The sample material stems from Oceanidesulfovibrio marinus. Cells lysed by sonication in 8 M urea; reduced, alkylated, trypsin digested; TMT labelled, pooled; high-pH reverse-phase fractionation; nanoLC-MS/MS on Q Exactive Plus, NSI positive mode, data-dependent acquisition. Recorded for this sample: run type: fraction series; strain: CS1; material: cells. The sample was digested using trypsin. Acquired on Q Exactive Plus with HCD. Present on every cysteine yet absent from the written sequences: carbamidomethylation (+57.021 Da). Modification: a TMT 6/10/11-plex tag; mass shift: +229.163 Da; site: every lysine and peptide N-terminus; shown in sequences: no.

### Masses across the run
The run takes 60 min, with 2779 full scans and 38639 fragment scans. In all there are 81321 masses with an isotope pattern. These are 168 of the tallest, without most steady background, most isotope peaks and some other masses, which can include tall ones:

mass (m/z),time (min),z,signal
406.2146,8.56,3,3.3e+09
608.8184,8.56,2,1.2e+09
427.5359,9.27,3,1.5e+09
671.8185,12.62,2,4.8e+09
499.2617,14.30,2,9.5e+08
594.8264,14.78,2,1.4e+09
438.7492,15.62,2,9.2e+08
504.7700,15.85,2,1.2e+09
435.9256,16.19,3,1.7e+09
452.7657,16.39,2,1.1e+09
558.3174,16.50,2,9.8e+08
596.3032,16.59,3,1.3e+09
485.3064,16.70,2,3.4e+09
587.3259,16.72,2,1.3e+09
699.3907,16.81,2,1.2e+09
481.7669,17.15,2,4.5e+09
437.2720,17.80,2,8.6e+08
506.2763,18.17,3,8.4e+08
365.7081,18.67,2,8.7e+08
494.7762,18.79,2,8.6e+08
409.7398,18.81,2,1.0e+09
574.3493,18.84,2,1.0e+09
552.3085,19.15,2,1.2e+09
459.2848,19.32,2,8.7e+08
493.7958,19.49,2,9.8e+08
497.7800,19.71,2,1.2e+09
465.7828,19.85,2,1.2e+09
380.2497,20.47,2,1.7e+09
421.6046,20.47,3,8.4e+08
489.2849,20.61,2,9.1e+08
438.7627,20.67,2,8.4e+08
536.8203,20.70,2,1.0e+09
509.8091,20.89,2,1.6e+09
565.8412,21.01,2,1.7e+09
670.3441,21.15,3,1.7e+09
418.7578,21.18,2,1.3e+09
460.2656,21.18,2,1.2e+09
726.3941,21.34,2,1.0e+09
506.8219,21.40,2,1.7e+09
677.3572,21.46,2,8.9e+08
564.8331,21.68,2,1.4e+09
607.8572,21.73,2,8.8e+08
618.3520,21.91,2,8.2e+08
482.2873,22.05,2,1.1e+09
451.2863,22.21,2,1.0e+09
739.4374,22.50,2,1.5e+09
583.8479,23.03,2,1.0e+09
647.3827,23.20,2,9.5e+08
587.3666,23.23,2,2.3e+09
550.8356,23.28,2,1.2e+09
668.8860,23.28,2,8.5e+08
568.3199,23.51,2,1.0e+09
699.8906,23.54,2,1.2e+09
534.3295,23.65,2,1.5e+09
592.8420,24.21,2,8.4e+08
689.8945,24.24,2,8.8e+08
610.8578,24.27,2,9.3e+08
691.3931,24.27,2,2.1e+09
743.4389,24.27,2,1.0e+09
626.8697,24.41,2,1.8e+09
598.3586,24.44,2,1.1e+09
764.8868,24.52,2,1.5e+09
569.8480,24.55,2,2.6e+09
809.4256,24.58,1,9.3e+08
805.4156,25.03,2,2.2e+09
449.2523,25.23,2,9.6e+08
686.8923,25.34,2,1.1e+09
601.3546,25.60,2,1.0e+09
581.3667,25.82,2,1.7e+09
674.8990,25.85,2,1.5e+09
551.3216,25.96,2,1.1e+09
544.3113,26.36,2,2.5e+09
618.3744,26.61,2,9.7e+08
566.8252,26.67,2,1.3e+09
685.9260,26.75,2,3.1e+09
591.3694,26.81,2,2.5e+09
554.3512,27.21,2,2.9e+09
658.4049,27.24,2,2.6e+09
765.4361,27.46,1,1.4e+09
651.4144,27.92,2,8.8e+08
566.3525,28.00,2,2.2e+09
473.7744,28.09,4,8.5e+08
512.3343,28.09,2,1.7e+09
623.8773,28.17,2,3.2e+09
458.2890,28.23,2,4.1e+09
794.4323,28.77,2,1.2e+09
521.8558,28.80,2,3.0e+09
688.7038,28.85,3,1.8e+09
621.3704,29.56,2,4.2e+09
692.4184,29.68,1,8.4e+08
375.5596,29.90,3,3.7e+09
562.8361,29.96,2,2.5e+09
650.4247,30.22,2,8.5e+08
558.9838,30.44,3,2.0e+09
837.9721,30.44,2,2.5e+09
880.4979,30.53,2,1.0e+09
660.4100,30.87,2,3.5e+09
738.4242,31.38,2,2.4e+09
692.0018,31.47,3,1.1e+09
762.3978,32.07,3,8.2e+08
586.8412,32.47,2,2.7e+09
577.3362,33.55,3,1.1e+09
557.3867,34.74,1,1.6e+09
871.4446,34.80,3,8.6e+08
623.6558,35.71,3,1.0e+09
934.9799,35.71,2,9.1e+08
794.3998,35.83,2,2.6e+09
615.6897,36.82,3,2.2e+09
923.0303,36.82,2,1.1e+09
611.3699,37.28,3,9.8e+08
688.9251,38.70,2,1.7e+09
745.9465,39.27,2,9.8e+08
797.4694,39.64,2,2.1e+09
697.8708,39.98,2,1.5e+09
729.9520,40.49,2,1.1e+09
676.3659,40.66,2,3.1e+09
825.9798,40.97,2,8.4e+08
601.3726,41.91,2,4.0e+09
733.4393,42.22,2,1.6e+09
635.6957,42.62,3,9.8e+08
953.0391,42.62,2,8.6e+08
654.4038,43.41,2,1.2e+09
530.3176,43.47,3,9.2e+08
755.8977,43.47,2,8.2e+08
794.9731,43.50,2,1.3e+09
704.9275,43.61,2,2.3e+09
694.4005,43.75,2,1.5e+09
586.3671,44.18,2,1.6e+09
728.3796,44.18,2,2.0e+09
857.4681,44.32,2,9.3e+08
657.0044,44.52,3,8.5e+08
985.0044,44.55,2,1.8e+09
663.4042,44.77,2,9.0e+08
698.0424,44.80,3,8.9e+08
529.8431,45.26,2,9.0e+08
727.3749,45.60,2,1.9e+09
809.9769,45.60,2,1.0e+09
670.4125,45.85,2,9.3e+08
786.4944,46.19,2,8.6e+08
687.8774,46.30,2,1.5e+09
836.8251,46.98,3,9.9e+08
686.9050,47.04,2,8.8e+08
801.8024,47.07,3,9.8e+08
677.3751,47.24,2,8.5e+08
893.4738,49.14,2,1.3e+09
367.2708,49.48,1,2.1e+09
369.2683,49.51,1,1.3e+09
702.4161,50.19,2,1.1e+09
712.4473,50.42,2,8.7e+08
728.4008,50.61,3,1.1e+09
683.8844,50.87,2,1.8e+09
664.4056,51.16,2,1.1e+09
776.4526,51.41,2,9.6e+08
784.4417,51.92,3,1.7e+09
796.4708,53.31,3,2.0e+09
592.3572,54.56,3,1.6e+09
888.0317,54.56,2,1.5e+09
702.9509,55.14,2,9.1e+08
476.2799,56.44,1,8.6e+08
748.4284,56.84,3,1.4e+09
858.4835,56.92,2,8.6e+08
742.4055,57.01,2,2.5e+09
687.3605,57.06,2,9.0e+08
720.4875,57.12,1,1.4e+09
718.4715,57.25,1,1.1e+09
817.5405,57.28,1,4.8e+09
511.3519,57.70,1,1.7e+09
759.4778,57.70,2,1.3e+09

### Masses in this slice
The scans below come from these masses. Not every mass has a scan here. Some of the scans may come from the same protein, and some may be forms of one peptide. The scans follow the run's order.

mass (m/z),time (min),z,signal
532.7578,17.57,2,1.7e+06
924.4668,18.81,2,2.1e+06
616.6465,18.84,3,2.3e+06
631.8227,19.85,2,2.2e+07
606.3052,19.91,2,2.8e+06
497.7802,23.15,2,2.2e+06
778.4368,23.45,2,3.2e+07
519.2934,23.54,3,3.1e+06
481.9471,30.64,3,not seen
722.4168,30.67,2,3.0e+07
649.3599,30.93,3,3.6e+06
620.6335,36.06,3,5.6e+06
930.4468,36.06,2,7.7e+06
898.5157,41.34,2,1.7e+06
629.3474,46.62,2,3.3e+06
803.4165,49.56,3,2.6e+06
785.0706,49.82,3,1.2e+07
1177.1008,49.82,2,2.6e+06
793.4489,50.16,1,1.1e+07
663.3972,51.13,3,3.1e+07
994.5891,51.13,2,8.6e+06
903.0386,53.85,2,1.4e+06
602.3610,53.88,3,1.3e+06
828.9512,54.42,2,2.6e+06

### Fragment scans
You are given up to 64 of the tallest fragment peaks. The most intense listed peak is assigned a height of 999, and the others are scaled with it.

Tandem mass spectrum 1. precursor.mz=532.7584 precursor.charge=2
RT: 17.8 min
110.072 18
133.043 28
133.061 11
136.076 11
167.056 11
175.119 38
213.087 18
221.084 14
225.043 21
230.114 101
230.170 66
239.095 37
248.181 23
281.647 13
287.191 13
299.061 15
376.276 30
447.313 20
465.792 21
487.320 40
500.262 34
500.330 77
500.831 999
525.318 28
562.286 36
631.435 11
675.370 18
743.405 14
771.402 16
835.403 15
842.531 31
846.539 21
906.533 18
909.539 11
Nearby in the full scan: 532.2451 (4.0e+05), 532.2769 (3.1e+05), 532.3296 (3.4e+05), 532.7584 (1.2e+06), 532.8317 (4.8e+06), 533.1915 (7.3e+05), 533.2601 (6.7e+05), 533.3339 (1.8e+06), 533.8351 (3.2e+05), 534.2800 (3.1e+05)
Proposed peptides:
#1 GAGM(ox)ICPN	good
Matched peaks:
133.061	y1+
230.114	y2+
287.191	b1+
562.286	b4+
675.370	b5+
835.403	b6+
213.087	y2-NH3+
771.402	b6-CH4SO+
133.043	imm(C(cam))
230.170	cleaved tag

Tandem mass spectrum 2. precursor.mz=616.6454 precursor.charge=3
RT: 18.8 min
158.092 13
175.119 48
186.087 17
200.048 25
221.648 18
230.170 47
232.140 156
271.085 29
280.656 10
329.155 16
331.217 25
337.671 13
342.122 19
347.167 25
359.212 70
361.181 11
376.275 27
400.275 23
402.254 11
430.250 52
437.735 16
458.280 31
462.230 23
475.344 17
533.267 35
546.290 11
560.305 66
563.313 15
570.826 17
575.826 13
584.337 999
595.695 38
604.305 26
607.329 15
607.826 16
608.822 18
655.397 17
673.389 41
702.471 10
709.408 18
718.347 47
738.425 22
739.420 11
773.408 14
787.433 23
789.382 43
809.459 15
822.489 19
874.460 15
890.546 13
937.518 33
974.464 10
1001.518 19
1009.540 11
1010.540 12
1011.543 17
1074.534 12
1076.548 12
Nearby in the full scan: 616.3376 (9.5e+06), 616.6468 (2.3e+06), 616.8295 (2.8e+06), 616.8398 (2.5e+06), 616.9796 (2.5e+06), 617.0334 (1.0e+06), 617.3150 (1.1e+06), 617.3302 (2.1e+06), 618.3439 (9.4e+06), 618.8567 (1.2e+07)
Proposed peptides:
#1 AVCINSGQANAATGER	firm
Matched peaks:
175.119	y1+
361.181	y3+
462.230	y4+
533.267	y5+
604.305	y6+
718.347	y7+
789.382	y8+
974.464	y10+
400.275	b2+
560.305	b3+
673.389	b4+
787.433	b5+
874.460	b6+
158.092	y1-NH3+
230.170	cleaved tag

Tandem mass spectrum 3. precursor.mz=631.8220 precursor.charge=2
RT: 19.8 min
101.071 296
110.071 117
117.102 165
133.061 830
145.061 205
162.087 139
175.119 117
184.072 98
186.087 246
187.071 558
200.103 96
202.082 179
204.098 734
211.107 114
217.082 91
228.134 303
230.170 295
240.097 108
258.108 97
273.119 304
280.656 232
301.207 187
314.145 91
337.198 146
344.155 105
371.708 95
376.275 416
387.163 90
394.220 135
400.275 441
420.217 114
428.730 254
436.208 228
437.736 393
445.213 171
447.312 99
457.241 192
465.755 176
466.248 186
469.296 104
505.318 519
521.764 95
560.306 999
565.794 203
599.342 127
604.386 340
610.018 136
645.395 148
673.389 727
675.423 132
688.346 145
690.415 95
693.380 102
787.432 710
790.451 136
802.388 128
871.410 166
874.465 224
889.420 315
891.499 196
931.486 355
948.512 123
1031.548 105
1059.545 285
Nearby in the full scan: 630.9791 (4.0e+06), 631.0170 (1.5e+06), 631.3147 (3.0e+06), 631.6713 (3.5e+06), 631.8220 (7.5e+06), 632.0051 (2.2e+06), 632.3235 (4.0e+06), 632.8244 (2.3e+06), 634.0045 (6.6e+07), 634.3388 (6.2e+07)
Compared with scan 2, the neutral mass is about 585.28 Da lighter. Shared peaks include that scan's b2+, b3+, b4+, b5+ and b6+. Moved by the same mass: that scan's y7+ to 133.061 (y1+ here), y8+ to 204.098 (y2+ here).
Proposed peptides:
#1 AVCINSGQAN	firm
Matched peaks:
133.061	y1+
204.098	y2+
301.207	b1+
400.275	b2+
560.306	b3+
673.389	b4+
787.432	b5+
874.465	b6+
931.486	b7+
1059.545	b8+
186.087	y2-H2O+
187.071	y2-NH3+
314.145	y3-H2O+
645.395	a4+
1031.548	a8+
273.119	internal-SGQ
344.155	internal-SGQA
387.163	internal-NSGQ
101.071	imm(Q)
230.170	cleaved tag

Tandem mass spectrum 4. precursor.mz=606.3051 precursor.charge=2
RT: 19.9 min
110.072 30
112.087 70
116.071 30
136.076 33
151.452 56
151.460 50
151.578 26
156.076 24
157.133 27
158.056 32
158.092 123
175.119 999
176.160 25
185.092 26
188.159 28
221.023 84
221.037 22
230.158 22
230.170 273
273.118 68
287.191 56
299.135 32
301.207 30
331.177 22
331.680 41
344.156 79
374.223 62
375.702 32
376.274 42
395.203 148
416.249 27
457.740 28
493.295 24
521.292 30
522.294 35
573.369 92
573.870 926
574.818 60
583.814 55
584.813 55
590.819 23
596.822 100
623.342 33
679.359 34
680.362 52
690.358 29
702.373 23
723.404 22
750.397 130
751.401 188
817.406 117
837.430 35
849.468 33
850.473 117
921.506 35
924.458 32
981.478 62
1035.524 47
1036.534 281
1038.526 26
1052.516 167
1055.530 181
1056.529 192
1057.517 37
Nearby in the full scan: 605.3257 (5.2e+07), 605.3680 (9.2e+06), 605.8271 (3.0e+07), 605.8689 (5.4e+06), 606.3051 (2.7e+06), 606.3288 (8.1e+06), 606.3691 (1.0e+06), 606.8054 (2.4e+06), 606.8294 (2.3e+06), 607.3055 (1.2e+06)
Proposed peptides:
#1 WSAQN(deam)GYR	good
Matched peaks:
175.119	y1+
395.203	y3+
416.249	b1+
702.373	b4+
817.406	b5+
158.092	y1-NH3+
112.087	imm(R-NH3)
136.076	imm(Y)
230.170	cleaved tag

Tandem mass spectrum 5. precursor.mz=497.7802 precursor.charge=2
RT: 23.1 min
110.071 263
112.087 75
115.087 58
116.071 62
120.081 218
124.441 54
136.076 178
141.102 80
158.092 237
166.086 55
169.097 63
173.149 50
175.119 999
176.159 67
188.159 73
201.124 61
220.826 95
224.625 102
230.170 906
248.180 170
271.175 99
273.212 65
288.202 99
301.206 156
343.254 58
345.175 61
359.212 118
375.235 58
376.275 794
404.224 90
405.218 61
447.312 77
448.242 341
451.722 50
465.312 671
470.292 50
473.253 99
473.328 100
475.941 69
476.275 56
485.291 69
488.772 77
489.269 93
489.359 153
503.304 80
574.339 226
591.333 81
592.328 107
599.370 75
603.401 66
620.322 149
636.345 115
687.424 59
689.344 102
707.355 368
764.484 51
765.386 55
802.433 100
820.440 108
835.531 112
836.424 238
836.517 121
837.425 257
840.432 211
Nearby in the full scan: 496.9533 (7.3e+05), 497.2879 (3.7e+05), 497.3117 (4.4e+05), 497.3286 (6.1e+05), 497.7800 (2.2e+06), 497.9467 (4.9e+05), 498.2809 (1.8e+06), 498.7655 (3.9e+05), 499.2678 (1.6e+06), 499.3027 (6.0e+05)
Proposed peptides:
#1 AM(ox)ATTVR	fair
Matched peaks:
175.119	y1+
375.235	y3+
476.275	y4+
301.206	b1+
448.242	b2+
620.322	b4+
820.440	b6+
158.092	y1-NH3+
802.433	b6-H2O+
273.212	a1+
592.328	a4+
488.772	precursor-H2O++
489.269	precursor-NH3++
112.087	imm(R-NH3)
230.170	cleaved tag

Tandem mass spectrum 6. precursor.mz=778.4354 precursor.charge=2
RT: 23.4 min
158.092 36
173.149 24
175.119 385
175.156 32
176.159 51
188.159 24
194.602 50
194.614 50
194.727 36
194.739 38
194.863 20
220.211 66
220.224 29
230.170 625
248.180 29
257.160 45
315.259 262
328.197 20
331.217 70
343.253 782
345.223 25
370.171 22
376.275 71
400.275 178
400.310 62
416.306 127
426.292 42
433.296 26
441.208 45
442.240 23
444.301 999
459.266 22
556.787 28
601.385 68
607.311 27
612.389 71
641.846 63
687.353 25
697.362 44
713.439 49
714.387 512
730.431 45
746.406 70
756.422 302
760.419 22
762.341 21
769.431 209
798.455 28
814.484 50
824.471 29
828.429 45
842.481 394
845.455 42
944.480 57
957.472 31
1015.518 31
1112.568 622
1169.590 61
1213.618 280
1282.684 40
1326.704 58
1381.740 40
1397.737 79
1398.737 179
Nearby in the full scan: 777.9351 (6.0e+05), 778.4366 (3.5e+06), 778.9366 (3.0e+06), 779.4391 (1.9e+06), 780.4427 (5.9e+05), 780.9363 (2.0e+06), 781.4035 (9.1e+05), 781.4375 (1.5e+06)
Proposed peptides:
#1 LTPATEPGTNAVR	firm
Matched peaks:
175.119	y1+
345.223	y3+
459.266	y4+
714.387	y7+
944.480	y9+
1015.518	y10+
1112.568	y11+
556.787	y11++
1213.618	y12+
607.311	y12++
343.253	b1+
444.301	b2+
612.389	b4+
713.439	b5+
842.481	b6+
1282.684	b11+
1381.740	b12+
158.092	y1-NH3+
257.160	y2-NH3+
328.197	y3-NH3+
442.240	y4-NH3+
697.362	y7-NH3+
426.292	b2-H2O+
824.471	b6-H2O+
315.259	a1+
416.306	a2+
814.484	a6+
769.431	precursor-H2O++
370.171	internal-PGTN
441.208	internal-PGTNA
230.170	cleaved tag

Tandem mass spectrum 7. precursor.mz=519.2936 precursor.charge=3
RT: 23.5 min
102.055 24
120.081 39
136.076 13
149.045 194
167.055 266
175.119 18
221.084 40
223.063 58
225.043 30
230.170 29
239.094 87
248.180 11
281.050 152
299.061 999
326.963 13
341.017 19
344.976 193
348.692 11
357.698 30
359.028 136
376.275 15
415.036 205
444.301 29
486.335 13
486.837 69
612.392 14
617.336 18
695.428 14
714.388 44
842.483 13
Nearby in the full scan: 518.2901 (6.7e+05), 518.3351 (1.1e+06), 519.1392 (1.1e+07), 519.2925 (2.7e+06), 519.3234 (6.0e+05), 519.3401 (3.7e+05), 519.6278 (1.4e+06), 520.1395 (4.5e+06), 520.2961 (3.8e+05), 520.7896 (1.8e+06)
The same neutral mass as scan 6, in a different charge state and at about the same time. Recurring here: scan 6's b2+, b4+, b6+, y1+ and y7+.
Proposed peptides:
#1 LTPATEPGTNAVR	good
Matched peaks:
175.119	y1+
617.336	y6+
714.388	y7+
357.698	y7++
444.301	b2+
612.392	b4+
842.483	b6+
348.692	y7-H2O++
695.428	b5-H2O+
102.055	imm(E)
230.170	cleaved tag

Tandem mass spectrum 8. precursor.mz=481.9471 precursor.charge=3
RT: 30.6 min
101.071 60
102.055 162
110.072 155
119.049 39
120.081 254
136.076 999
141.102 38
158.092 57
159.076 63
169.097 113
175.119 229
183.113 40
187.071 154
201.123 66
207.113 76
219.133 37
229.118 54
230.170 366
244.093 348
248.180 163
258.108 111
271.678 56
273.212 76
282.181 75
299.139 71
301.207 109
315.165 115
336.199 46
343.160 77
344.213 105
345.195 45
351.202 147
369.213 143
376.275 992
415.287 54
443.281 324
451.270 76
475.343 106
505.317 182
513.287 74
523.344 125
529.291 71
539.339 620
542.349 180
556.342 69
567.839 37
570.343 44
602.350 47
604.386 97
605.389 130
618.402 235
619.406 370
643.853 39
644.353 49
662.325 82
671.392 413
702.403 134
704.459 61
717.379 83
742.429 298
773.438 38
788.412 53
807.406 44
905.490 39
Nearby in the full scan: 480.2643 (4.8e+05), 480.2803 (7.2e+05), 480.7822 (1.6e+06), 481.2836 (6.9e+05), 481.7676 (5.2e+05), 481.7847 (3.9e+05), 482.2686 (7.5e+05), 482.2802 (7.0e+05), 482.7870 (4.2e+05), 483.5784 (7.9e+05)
Proposed peptides:
#1 NVVEAYYK	firm
Matched peaks:
376.275	y1+
539.339	y2+
702.403	y3+
773.438	y4+
344.213	b1+
443.281	b2+
542.349	b3+
671.392	b4+
742.429	b5+
905.490	b6+
415.287	a2+
201.123	internal-VE-CO
229.118	internal-VE
102.055	imm(E)
136.076	imm(Y)
230.170	cleaved tag

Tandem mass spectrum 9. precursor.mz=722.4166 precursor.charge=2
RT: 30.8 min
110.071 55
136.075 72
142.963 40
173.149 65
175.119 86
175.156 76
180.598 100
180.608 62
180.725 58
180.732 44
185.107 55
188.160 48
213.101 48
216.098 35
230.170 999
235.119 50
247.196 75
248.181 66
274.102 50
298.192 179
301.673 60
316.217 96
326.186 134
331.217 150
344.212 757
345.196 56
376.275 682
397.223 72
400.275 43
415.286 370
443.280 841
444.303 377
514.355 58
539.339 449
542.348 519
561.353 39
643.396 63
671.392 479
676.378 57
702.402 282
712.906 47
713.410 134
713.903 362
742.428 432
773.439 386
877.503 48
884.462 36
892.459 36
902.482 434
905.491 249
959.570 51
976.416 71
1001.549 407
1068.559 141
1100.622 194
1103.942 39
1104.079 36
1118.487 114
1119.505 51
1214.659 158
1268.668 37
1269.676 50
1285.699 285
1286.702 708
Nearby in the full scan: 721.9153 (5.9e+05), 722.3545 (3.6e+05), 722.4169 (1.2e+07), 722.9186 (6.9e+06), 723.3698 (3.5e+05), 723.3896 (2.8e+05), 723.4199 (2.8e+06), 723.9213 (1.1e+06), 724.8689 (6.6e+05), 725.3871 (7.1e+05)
The same neutral mass as scan 8, at another charge and at about the same time. Shared peaks include scan 8's b3+, b4+, b5+, b6+, y1+, y2+, y3+ and y4+.
Proposed peptides:
#1 NVVEAYYK	firm
Matched peaks:
376.275	y1+
539.339	y2+
702.402	y3+
773.439	y4+
902.482	y5+
1001.549	y6+
1100.622	y7+
344.212	b1+
443.280	b2+
542.348	b3+
671.392	b4+
742.428	b5+
905.491	b6+
1068.559	b7+
884.462	y5-H2O+
316.217	a1+
415.286	a2+
514.355	a3+
643.396	a4+
877.503	a6+
713.410	precursor-H2O++
713.903	precursor-NH3++
136.075	imm(Y)
230.170	cleaved tag

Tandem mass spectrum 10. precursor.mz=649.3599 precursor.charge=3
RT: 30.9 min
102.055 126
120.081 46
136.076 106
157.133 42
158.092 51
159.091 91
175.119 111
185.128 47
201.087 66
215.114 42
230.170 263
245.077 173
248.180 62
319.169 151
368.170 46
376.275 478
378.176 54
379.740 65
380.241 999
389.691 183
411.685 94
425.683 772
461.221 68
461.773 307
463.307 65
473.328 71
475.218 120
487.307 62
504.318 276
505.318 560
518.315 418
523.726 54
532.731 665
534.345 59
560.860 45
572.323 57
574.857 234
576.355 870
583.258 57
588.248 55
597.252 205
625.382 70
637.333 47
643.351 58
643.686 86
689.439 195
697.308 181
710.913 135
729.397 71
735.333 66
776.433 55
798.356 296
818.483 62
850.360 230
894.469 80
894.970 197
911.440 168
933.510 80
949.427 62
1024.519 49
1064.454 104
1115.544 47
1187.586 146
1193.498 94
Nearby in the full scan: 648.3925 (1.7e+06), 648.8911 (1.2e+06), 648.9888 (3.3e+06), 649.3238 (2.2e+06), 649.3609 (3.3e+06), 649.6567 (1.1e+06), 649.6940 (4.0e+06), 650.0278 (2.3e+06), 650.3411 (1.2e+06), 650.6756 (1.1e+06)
Proposed peptides:
#1 KGDYIITGGGMYGR	firm
Matched peaks:
175.119	y1+
697.308	y7+
798.356	y8+
911.440	y9+
1024.519	y10+
1187.586	y11+
380.241	b3++
461.773	b4++
518.315	b5++
574.857	b6++
625.382	b7++
710.913	b10++
776.433	b11++
158.092	y1-NH3+
215.114	y2-NH3+
378.176	y3-NH3+
643.351	precursor-H2O+++
643.686	precursor-NH3+++
136.076	imm(Y)
230.170	cleaved tag

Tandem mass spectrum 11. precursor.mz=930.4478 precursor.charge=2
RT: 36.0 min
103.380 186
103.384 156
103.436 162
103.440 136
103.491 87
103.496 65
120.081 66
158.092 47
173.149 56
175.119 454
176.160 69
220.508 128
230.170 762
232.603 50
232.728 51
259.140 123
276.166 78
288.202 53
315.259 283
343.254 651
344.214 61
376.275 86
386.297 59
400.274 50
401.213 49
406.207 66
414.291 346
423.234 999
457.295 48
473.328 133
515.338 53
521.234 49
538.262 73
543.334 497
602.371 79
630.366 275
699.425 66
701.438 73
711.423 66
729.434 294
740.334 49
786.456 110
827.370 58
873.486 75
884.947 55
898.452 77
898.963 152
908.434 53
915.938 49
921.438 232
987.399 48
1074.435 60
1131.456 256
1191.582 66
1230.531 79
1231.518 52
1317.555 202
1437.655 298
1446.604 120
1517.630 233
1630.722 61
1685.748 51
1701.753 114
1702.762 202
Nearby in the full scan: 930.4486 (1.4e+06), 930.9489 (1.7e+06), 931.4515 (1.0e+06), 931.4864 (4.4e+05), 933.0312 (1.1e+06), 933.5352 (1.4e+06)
Proposed peptides:
#1 LAESVGSCSAMDFTR	firm
Matched peaks:
175.119	y1+
276.166	y2+
423.234	y3+
538.262	y4+
740.334	y6+
827.370	y7+
987.399	y8+
1074.435	y9+
1131.456	y10+
1230.531	y11+
1317.555	y12+
1446.604	y13+
1517.630	y14+
343.254	b1+
414.291	b2+
543.334	b3+
630.366	b4+
729.434	b5+
786.456	b6+
873.486	b7+
1191.582	b10+
1437.655	b12+
158.092	y1-NH3+
259.140	y2-NH3+
406.207	y3-NH3+
521.234	y4-NH3+
711.423	b5-H2O+
315.259	a1+
386.297	a2+
515.338	a3+
602.371	a4+
701.438	a5+
921.438	precursor-H2O++
120.081	imm(F)
230.170	cleaved tag

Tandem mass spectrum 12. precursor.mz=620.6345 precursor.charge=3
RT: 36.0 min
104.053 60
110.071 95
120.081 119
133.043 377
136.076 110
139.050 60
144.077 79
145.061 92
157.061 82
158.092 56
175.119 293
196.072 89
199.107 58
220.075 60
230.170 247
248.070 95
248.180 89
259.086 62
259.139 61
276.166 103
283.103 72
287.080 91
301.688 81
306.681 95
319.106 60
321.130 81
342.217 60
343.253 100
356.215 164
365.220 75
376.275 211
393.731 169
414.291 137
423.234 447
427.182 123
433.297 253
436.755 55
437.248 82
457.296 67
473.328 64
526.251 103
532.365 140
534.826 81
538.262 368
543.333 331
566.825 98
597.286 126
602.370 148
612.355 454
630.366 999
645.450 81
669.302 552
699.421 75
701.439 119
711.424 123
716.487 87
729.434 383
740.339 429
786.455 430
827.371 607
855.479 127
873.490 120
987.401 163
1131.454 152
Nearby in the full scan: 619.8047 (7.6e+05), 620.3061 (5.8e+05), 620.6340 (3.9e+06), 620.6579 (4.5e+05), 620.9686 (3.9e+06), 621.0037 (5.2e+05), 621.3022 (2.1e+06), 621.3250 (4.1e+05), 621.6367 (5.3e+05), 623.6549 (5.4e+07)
The same neutral mass as scan 11, at another charge and at about the same time. Recurring here: scan 11's y1+, y2+, y3+, y4+, y6+, y7+, y8+ and y10+.
Proposed peptides:
#1 LAESVGSCSAMDFTR	firm
Matched peaks:
175.119	y1+
276.166	y2+
423.234	y3+
538.262	y4+
669.302	y5+
740.339	y6+
827.371	y7+
987.401	y8+
1131.454	y10+
343.253	b1+
414.291	b2+
543.333	b3+
630.366	b4+
729.434	b5+
786.455	b6+
873.490	b7+
158.092	y1-NH3+
259.139	y2-NH3+
612.355	b4-H2O+
711.424	b5-H2O+
855.479	b7-H2O+
602.370	a4+
701.439	a5+
145.061	internal-GS
220.075	internal-SC-CO
248.070	internal-SC
319.106	internal-CSA
104.053	imm(M)
120.081	imm(F)
133.043	imm(C(cam))
230.170	cleaved tag

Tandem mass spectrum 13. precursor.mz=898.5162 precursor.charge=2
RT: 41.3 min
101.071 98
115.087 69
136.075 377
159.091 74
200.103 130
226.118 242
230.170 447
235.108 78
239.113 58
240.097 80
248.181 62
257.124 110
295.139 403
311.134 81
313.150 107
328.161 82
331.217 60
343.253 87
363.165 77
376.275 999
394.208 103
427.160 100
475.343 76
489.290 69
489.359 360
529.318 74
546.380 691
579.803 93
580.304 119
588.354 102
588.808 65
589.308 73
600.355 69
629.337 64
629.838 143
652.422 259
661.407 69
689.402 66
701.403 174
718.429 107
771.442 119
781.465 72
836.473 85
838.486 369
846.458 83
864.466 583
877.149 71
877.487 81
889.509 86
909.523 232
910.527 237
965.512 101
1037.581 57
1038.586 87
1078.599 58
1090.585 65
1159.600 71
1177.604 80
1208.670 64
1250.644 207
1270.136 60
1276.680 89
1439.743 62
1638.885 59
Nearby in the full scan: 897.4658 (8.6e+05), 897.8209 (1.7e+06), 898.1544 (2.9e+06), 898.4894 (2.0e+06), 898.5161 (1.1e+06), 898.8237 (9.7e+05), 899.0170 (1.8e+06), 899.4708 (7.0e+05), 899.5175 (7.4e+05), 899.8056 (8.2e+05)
Proposed peptides: not identified

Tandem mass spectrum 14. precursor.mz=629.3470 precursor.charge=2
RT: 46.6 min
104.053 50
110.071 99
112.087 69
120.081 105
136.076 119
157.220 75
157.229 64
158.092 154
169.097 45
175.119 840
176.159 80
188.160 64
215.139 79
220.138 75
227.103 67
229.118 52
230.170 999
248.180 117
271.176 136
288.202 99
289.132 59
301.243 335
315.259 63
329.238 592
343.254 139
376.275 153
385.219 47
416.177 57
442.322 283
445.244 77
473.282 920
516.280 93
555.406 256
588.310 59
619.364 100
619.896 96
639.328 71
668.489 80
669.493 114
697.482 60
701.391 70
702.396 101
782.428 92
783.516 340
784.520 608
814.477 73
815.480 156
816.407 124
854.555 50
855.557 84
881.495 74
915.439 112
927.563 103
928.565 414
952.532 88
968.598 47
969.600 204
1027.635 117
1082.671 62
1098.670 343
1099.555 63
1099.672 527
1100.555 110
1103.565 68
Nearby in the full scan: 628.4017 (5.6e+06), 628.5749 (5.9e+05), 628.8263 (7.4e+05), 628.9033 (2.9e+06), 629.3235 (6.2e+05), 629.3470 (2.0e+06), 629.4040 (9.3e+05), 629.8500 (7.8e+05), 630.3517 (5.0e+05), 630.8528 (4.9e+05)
Proposed peptides:
#1 LFEYVAMR	firm
Matched peaks:
175.119	y1+
639.328	y5+
915.439	y7+
343.254	b1+
619.364	b3+
782.428	b4+
881.495	b5+
952.532	b6+
158.092	y1-NH3+
289.132	y2-NH3+
315.259	a1+
104.053	imm(M)
112.087	imm(R-NH3)
120.081	imm(F)
136.076	imm(Y)
230.170	cleaved tag
Likely interfering peptide: VLLIDANLR (2+, m/z 628.40): y2+ 288.202, b2+ 442.322, y4+ 473.282, b3+ 555.406, y5+ 588.310, b4+ 668.489, y6+ 701.391, b5+ 783.516, y7+ 814.477, b6+ 854.555, y8+ 927.563, b7+ 968.598

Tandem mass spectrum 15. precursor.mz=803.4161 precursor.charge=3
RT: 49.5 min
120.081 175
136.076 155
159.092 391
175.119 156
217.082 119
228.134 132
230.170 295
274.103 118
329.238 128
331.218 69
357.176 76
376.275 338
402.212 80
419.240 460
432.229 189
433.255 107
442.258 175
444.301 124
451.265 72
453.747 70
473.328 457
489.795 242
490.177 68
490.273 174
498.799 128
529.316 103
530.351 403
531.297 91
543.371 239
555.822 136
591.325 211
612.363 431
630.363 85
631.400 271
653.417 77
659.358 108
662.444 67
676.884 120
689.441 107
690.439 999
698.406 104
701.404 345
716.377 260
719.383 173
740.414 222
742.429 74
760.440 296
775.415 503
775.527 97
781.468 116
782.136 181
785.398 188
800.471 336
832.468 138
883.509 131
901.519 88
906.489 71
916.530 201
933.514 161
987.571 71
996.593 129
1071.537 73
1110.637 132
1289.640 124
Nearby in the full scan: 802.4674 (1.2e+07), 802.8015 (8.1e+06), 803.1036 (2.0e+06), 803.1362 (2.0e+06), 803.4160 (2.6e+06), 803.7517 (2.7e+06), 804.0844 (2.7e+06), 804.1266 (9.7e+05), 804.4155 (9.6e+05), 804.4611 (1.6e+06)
Proposed peptides:
#1 ALDTAVTGDTDWTLQTAPFR	firm
Matched peaks:
175.119	y1+
419.240	y3+
490.273	y4+
591.325	y5+
719.383	y6+
832.468	y7+
933.514	y8+
529.316	b3+
630.363	b4+
701.404	b5+
800.471	b6+
901.519	b7+
1289.640	b11+
402.212	y3-NH3+
883.509	b7-H2O+
274.103	internal-TGD
120.081	imm(F)
159.092	imm(W)
230.170	cleaved tag
Likely interfering peptide: VPNIETLNLEAAGVETGPK (3+, m/z 804.13): y1+ 376.275, y2+ 473.328, y3+ 530.351, y4+ 631.400, b4+ 653.417, y5+ 760.440, y7+ 916.530, y8+ 987.571, b7+ 996.593, b8+ 1110.637

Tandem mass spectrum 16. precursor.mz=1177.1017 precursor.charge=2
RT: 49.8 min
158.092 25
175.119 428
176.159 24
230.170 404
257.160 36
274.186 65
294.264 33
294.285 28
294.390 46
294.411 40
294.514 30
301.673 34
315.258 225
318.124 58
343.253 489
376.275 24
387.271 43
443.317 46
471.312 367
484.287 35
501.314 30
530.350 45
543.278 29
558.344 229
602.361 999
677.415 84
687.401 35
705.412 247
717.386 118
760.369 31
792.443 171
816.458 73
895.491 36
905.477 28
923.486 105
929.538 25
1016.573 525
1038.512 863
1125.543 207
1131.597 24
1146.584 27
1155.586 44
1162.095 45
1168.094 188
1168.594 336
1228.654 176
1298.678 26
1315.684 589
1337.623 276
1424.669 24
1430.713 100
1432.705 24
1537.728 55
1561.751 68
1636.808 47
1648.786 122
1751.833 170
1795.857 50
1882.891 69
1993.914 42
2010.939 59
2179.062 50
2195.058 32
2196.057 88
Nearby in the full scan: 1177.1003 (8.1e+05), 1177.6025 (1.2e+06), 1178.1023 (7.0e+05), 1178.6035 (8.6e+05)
Proposed peptides:
#1 LQSFSMDSPDSIVDTNLVR	firm
Matched peaks:
175.119	y1+
274.186	y2+
387.271	y3+
501.314	y4+
602.361	y5+
717.386	y6+
816.458	y7+
929.538	y8+
1016.573	y9+
1131.597	y10+
1228.654	y11+
1315.684	y12+
1430.713	y13+
1561.751	y14+
1648.786	y15+
1795.857	y16+
1882.891	y17+
2010.939	y18+
343.253	b1+
471.312	b2+
558.344	b3+
705.412	b4+
792.443	b5+
923.486	b6+
1038.512	b7+
1125.543	b8+
1337.623	b10+
1537.728	b12+
1636.808	b13+
1751.833	b14+
2179.062	b18+
158.092	y1-NH3+
257.160	y2-NH3+
484.287	y4-NH3+
1993.914	y18-NH3+
687.401	b4-H2O+
905.477	b6-H2O+
315.258	a1+
443.317	a2+
530.350	a3+
677.415	a4+
895.491	a6+
1168.094	precursor-H2O++
1168.594	precursor-NH3++
230.170	cleaved tag

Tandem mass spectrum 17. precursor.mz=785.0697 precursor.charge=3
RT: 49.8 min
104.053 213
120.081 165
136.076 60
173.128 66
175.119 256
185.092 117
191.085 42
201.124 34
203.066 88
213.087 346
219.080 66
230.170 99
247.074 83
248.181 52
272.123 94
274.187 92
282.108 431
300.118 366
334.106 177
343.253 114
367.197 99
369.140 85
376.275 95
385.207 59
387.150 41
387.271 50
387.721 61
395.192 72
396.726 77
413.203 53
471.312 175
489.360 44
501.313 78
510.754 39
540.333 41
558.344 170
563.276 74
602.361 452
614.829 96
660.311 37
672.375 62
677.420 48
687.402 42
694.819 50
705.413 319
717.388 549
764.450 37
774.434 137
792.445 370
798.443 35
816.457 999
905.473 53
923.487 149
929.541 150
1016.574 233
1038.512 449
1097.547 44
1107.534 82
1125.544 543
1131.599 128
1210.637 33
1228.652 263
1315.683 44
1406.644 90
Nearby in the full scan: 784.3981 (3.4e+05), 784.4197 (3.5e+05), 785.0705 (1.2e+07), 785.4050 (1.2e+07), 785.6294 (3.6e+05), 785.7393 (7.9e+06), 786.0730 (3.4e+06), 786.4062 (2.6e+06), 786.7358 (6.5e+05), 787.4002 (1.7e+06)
The same neutral mass as scan 16, in a different charge state and at about the same time. Shared peaks include scan 16's y5+, y6+, y7+, y8+, y9+, y10+, y11+ and y12+.
Proposed peptides:
#1 LQSFSMDSPDSIVDTNLVR	firm
Matched peaks:
175.119	y1+
274.187	y2+
387.271	y3+
501.313	y4+
602.361	y5+
717.388	y6+
816.457	y7+
929.541	y8+
1016.574	y9+
1131.599	y10+
1228.652	y11+
614.829	y11++
1315.683	y12+
343.253	b1+
471.312	b2+
558.344	b3+
705.413	b4+
792.445	b5+
923.487	b6+
1038.512	b7+
1125.544	b8+
798.443	y7-H2O+
1210.637	y11-H2O+
540.333	b3-H2O+
687.402	b4-H2O+
774.434	b5-H2O+
905.473	b6-H2O+
1107.534	b8-H2O+
1406.644	b11-H2O+
677.420	a4+
764.450	a5+
1097.547	a8+
173.128	internal-SI-CO
185.092	internal-SP
191.085	internal-SM-CO
201.124	internal-SI
203.066	internal-DS
213.087	internal-PD
219.080	internal-SM
247.074	internal-MD
282.108	internal-DSP-H2O
300.118	internal-DSP
334.106	internal-SMD
387.150	internal-SPDS
413.203	internal-PDSI
104.053	imm(M)
120.081	imm(F)
230.170	cleaved tag

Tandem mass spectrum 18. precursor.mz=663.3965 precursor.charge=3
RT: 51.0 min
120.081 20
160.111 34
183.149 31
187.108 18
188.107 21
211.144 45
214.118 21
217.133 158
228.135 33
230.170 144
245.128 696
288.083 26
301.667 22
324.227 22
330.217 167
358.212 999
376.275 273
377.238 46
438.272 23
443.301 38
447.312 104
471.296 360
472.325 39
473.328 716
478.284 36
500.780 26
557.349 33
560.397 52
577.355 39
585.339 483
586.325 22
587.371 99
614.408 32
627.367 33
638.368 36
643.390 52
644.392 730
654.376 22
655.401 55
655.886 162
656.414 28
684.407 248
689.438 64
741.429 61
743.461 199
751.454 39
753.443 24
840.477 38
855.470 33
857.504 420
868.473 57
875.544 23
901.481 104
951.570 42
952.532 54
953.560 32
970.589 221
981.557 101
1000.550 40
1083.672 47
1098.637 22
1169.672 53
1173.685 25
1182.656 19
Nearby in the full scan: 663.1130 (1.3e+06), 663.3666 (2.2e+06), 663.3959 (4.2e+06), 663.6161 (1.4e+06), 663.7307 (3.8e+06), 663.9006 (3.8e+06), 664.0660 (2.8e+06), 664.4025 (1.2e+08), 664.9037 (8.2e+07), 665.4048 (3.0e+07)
Proposed peptides:
#1 ITAVDGDVLSVELAK	good
Matched peaks:
376.275	y1+
447.312	y2+
560.397	y3+
689.438	y4+
875.544	y6+
438.272	y6++
614.408	b4+
901.481	b7+
1000.550	b8+
1182.656	b10-H2O+
230.170	cleaved tag

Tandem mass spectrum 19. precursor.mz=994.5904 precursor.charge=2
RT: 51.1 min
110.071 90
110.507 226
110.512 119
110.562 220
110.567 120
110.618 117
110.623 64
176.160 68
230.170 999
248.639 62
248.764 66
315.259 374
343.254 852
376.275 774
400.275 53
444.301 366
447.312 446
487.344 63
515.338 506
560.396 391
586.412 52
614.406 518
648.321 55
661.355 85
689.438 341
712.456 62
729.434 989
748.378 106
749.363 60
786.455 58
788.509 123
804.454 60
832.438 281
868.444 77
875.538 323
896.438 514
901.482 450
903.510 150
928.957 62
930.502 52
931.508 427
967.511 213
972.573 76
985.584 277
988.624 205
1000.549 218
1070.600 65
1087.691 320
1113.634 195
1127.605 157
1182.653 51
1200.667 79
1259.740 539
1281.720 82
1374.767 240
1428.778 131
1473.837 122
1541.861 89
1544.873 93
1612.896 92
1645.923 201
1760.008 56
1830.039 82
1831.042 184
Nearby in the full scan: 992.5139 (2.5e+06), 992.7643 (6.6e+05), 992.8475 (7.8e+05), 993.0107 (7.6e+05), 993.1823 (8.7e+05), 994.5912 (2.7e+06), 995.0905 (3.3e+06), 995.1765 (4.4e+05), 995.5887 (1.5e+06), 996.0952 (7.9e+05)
The same neutral mass as scan 18, at another charge and at about the same time. Recurring here: scan 18's b4+, b7+, b8+, y1+, y2+, y3+, y4+ and y6+.
Proposed peptides:
#1 ITAVDGDVLSVELAK	firm
Matched peaks:
376.275	y1+
447.312	y2+
560.396	y3+
689.438	y4+
788.509	y5+
875.538	y6+
988.624	y7+
1087.691	y8+
1259.740	y10+
1374.767	y11+
1473.837	y12+
1544.873	y13+
1645.923	y14+
343.254	b1+
444.301	b2+
515.338	b3+
614.406	b4+
729.434	b5+
786.455	b6+
901.482	b7+
1000.549	b8+
1113.634	b9+
1200.667	b10+
1428.778	b12+
1541.861	b13+
1612.896	b14+
1182.653	b10-H2O+
1281.720	b11-H2O+
315.259	a1+
487.344	a3+
586.412	a4+
985.584	precursor-H2O++
230.170	cleaved tag

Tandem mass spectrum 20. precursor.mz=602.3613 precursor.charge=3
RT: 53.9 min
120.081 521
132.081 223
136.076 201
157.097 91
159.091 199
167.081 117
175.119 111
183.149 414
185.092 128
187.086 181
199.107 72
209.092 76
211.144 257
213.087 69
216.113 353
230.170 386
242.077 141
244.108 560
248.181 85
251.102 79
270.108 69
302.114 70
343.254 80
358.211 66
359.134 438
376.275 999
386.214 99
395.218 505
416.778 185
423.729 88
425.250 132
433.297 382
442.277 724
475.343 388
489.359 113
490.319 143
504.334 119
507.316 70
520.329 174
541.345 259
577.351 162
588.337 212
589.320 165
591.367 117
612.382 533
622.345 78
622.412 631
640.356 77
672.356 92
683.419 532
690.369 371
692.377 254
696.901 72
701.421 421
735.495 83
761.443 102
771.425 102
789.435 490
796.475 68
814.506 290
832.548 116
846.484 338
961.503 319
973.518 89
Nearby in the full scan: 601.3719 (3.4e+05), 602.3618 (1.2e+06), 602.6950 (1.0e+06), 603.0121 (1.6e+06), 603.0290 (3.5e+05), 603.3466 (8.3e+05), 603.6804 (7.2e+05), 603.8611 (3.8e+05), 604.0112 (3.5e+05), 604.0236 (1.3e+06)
Proposed peptides:
#1 IMDTVPSPIFVK	firm
Matched peaks:
376.275	y1+
475.343	y2+
622.412	y3+
735.495	y4+
832.548	y5+
416.778	y5++
343.254	b1+
589.320	b3+
690.369	b4+
789.435	b5+
973.518	b7+
672.356	b4-H2O+
771.425	b5-H2O+
761.443	a5+
358.211	internal-PIF
120.081	imm(F)
230.170	cleaved tag

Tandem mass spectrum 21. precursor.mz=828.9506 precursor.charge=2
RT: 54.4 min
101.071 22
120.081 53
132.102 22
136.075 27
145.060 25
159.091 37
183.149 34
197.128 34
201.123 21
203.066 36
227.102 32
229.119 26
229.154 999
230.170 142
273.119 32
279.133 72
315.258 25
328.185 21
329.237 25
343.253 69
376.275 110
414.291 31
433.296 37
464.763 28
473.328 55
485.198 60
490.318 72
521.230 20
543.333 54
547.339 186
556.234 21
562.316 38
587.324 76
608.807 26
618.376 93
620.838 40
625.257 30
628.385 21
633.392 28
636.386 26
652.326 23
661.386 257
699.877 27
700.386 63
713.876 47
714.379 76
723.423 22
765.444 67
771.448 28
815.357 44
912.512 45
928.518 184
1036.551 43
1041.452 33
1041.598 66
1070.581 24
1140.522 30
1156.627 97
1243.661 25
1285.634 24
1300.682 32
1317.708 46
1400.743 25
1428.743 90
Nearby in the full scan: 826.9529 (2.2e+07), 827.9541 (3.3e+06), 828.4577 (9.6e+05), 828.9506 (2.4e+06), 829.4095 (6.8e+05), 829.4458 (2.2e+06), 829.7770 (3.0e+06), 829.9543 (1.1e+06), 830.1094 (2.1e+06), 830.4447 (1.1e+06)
Proposed peptides:
#1 IEDLEVLDSGQPL	firm
Matched peaks:
132.102	y1+
229.154	y2+
1070.581	y10+
343.253	b1+
587.324	b3+
928.518	b6+
1041.598	b7+
1156.627	b8+
1243.661	b9+
1300.682	b10+
1428.743	b11+
315.258	a1+
1400.743	a11+
145.060	internal-SG
201.123	internal-DL-CO
203.066	internal-DS
229.119	internal-DL
273.119	internal-SGQ
328.185	internal-VLD
101.071	imm(Q)
230.170	cleaved tag

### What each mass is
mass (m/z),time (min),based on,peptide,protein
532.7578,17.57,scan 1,GAGM(ox)ICPN,argJ
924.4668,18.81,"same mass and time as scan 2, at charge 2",AVCINSGQANAATGER,argJ
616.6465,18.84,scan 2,AVCINSGQANAATGER,argJ
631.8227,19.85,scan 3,AVCINSGQAN,argJ
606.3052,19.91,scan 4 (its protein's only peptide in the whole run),WSAQN(deam)GYR,Multidrug-efflux transporter (A0ABX6NEC3) (rests on one peptide)
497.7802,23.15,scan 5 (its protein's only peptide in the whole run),AM(ox)ATTVR (uncertain),"Uncharacterized protein (A0A6P1ZH54), if the peptide is right (rests on one peptide)"
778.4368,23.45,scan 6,LTPATEPGTNAVR,histidine kinase (A0A6P1ZL03)
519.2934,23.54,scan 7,LTPATEPGTNAVR,histidine kinase (A0A6P1ZL03)
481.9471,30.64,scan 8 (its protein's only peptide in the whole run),NVVEAYYK,Response regulator (A0A6P1ZPW9) (rests on one peptide)
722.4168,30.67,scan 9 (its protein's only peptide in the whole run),NVVEAYYK,Response regulator (A0A6P1ZPW9) (rests on one peptide)
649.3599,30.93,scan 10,KGDYIITGGGMYGR,yajC
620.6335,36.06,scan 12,LAESVGSCSAMDFTR,argJ
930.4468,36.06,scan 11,LAESVGSCSAMDFTR,argJ
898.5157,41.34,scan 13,unknown,-
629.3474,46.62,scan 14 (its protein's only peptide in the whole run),LFEYVAMR,Glycosyltransferase family 4 protein (A0ABX6NBM0) (rests on one peptide)
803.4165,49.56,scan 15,ALDTAVTGDTDWTLQTAPFR,CBM11 domain-containing protein (A0ABX6NKD5)
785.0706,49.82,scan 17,LQSFSMDSPDSIVDTNLVR,CBM11 domain-containing protein (A0ABX6NKD5)
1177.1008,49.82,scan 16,LQSFSMDSPDSIVDTNLVR,CBM11 domain-containing protein (A0ABX6NKD5)
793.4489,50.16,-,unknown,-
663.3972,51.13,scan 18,ITAVDGDVLSVELAK,yajC
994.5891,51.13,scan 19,ITAVDGDVLSVELAK,yajC
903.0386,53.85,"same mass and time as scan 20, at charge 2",IMDTVPSPIFVK,histidine kinase (A0A6P1ZL03)
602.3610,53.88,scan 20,IMDTVPSPIFVK,histidine kinase (A0A6P1ZL03)
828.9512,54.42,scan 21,IEDLEVLDSGQPL,histidine kinase (A0A6P1ZL03)

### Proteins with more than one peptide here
- Scans 1, 2, 3, 11 and 12: 4 peptides of Arginine biosynthesis bifunctional protein ArgJ (argJ, A0ABX6NF04). These scans cover residues 65-80, 127-141 and 177-184 of its 398 residues.
- Scans 6, 7, 20 and 21: 3 peptides of histidine kinase (DQK91_00690, A0A6P1ZL03). These scans cover residues 140-152, 466-477 and 521-533 of its 970 residues.
- Scans 10, 18 and 19: 2 peptides of Sec translocon accessory complex subunit YajC (yajC, A0A6P1ZHS1). These scans cover residues 62-90 of its 122 residues.
- Scans 15, 16 and 17: 2 peptides of CBM11 domain-containing protein (E8L03_17885, A0ABX6NKD5). These scans cover residues 37-55 and 126-145 of its 180 residues.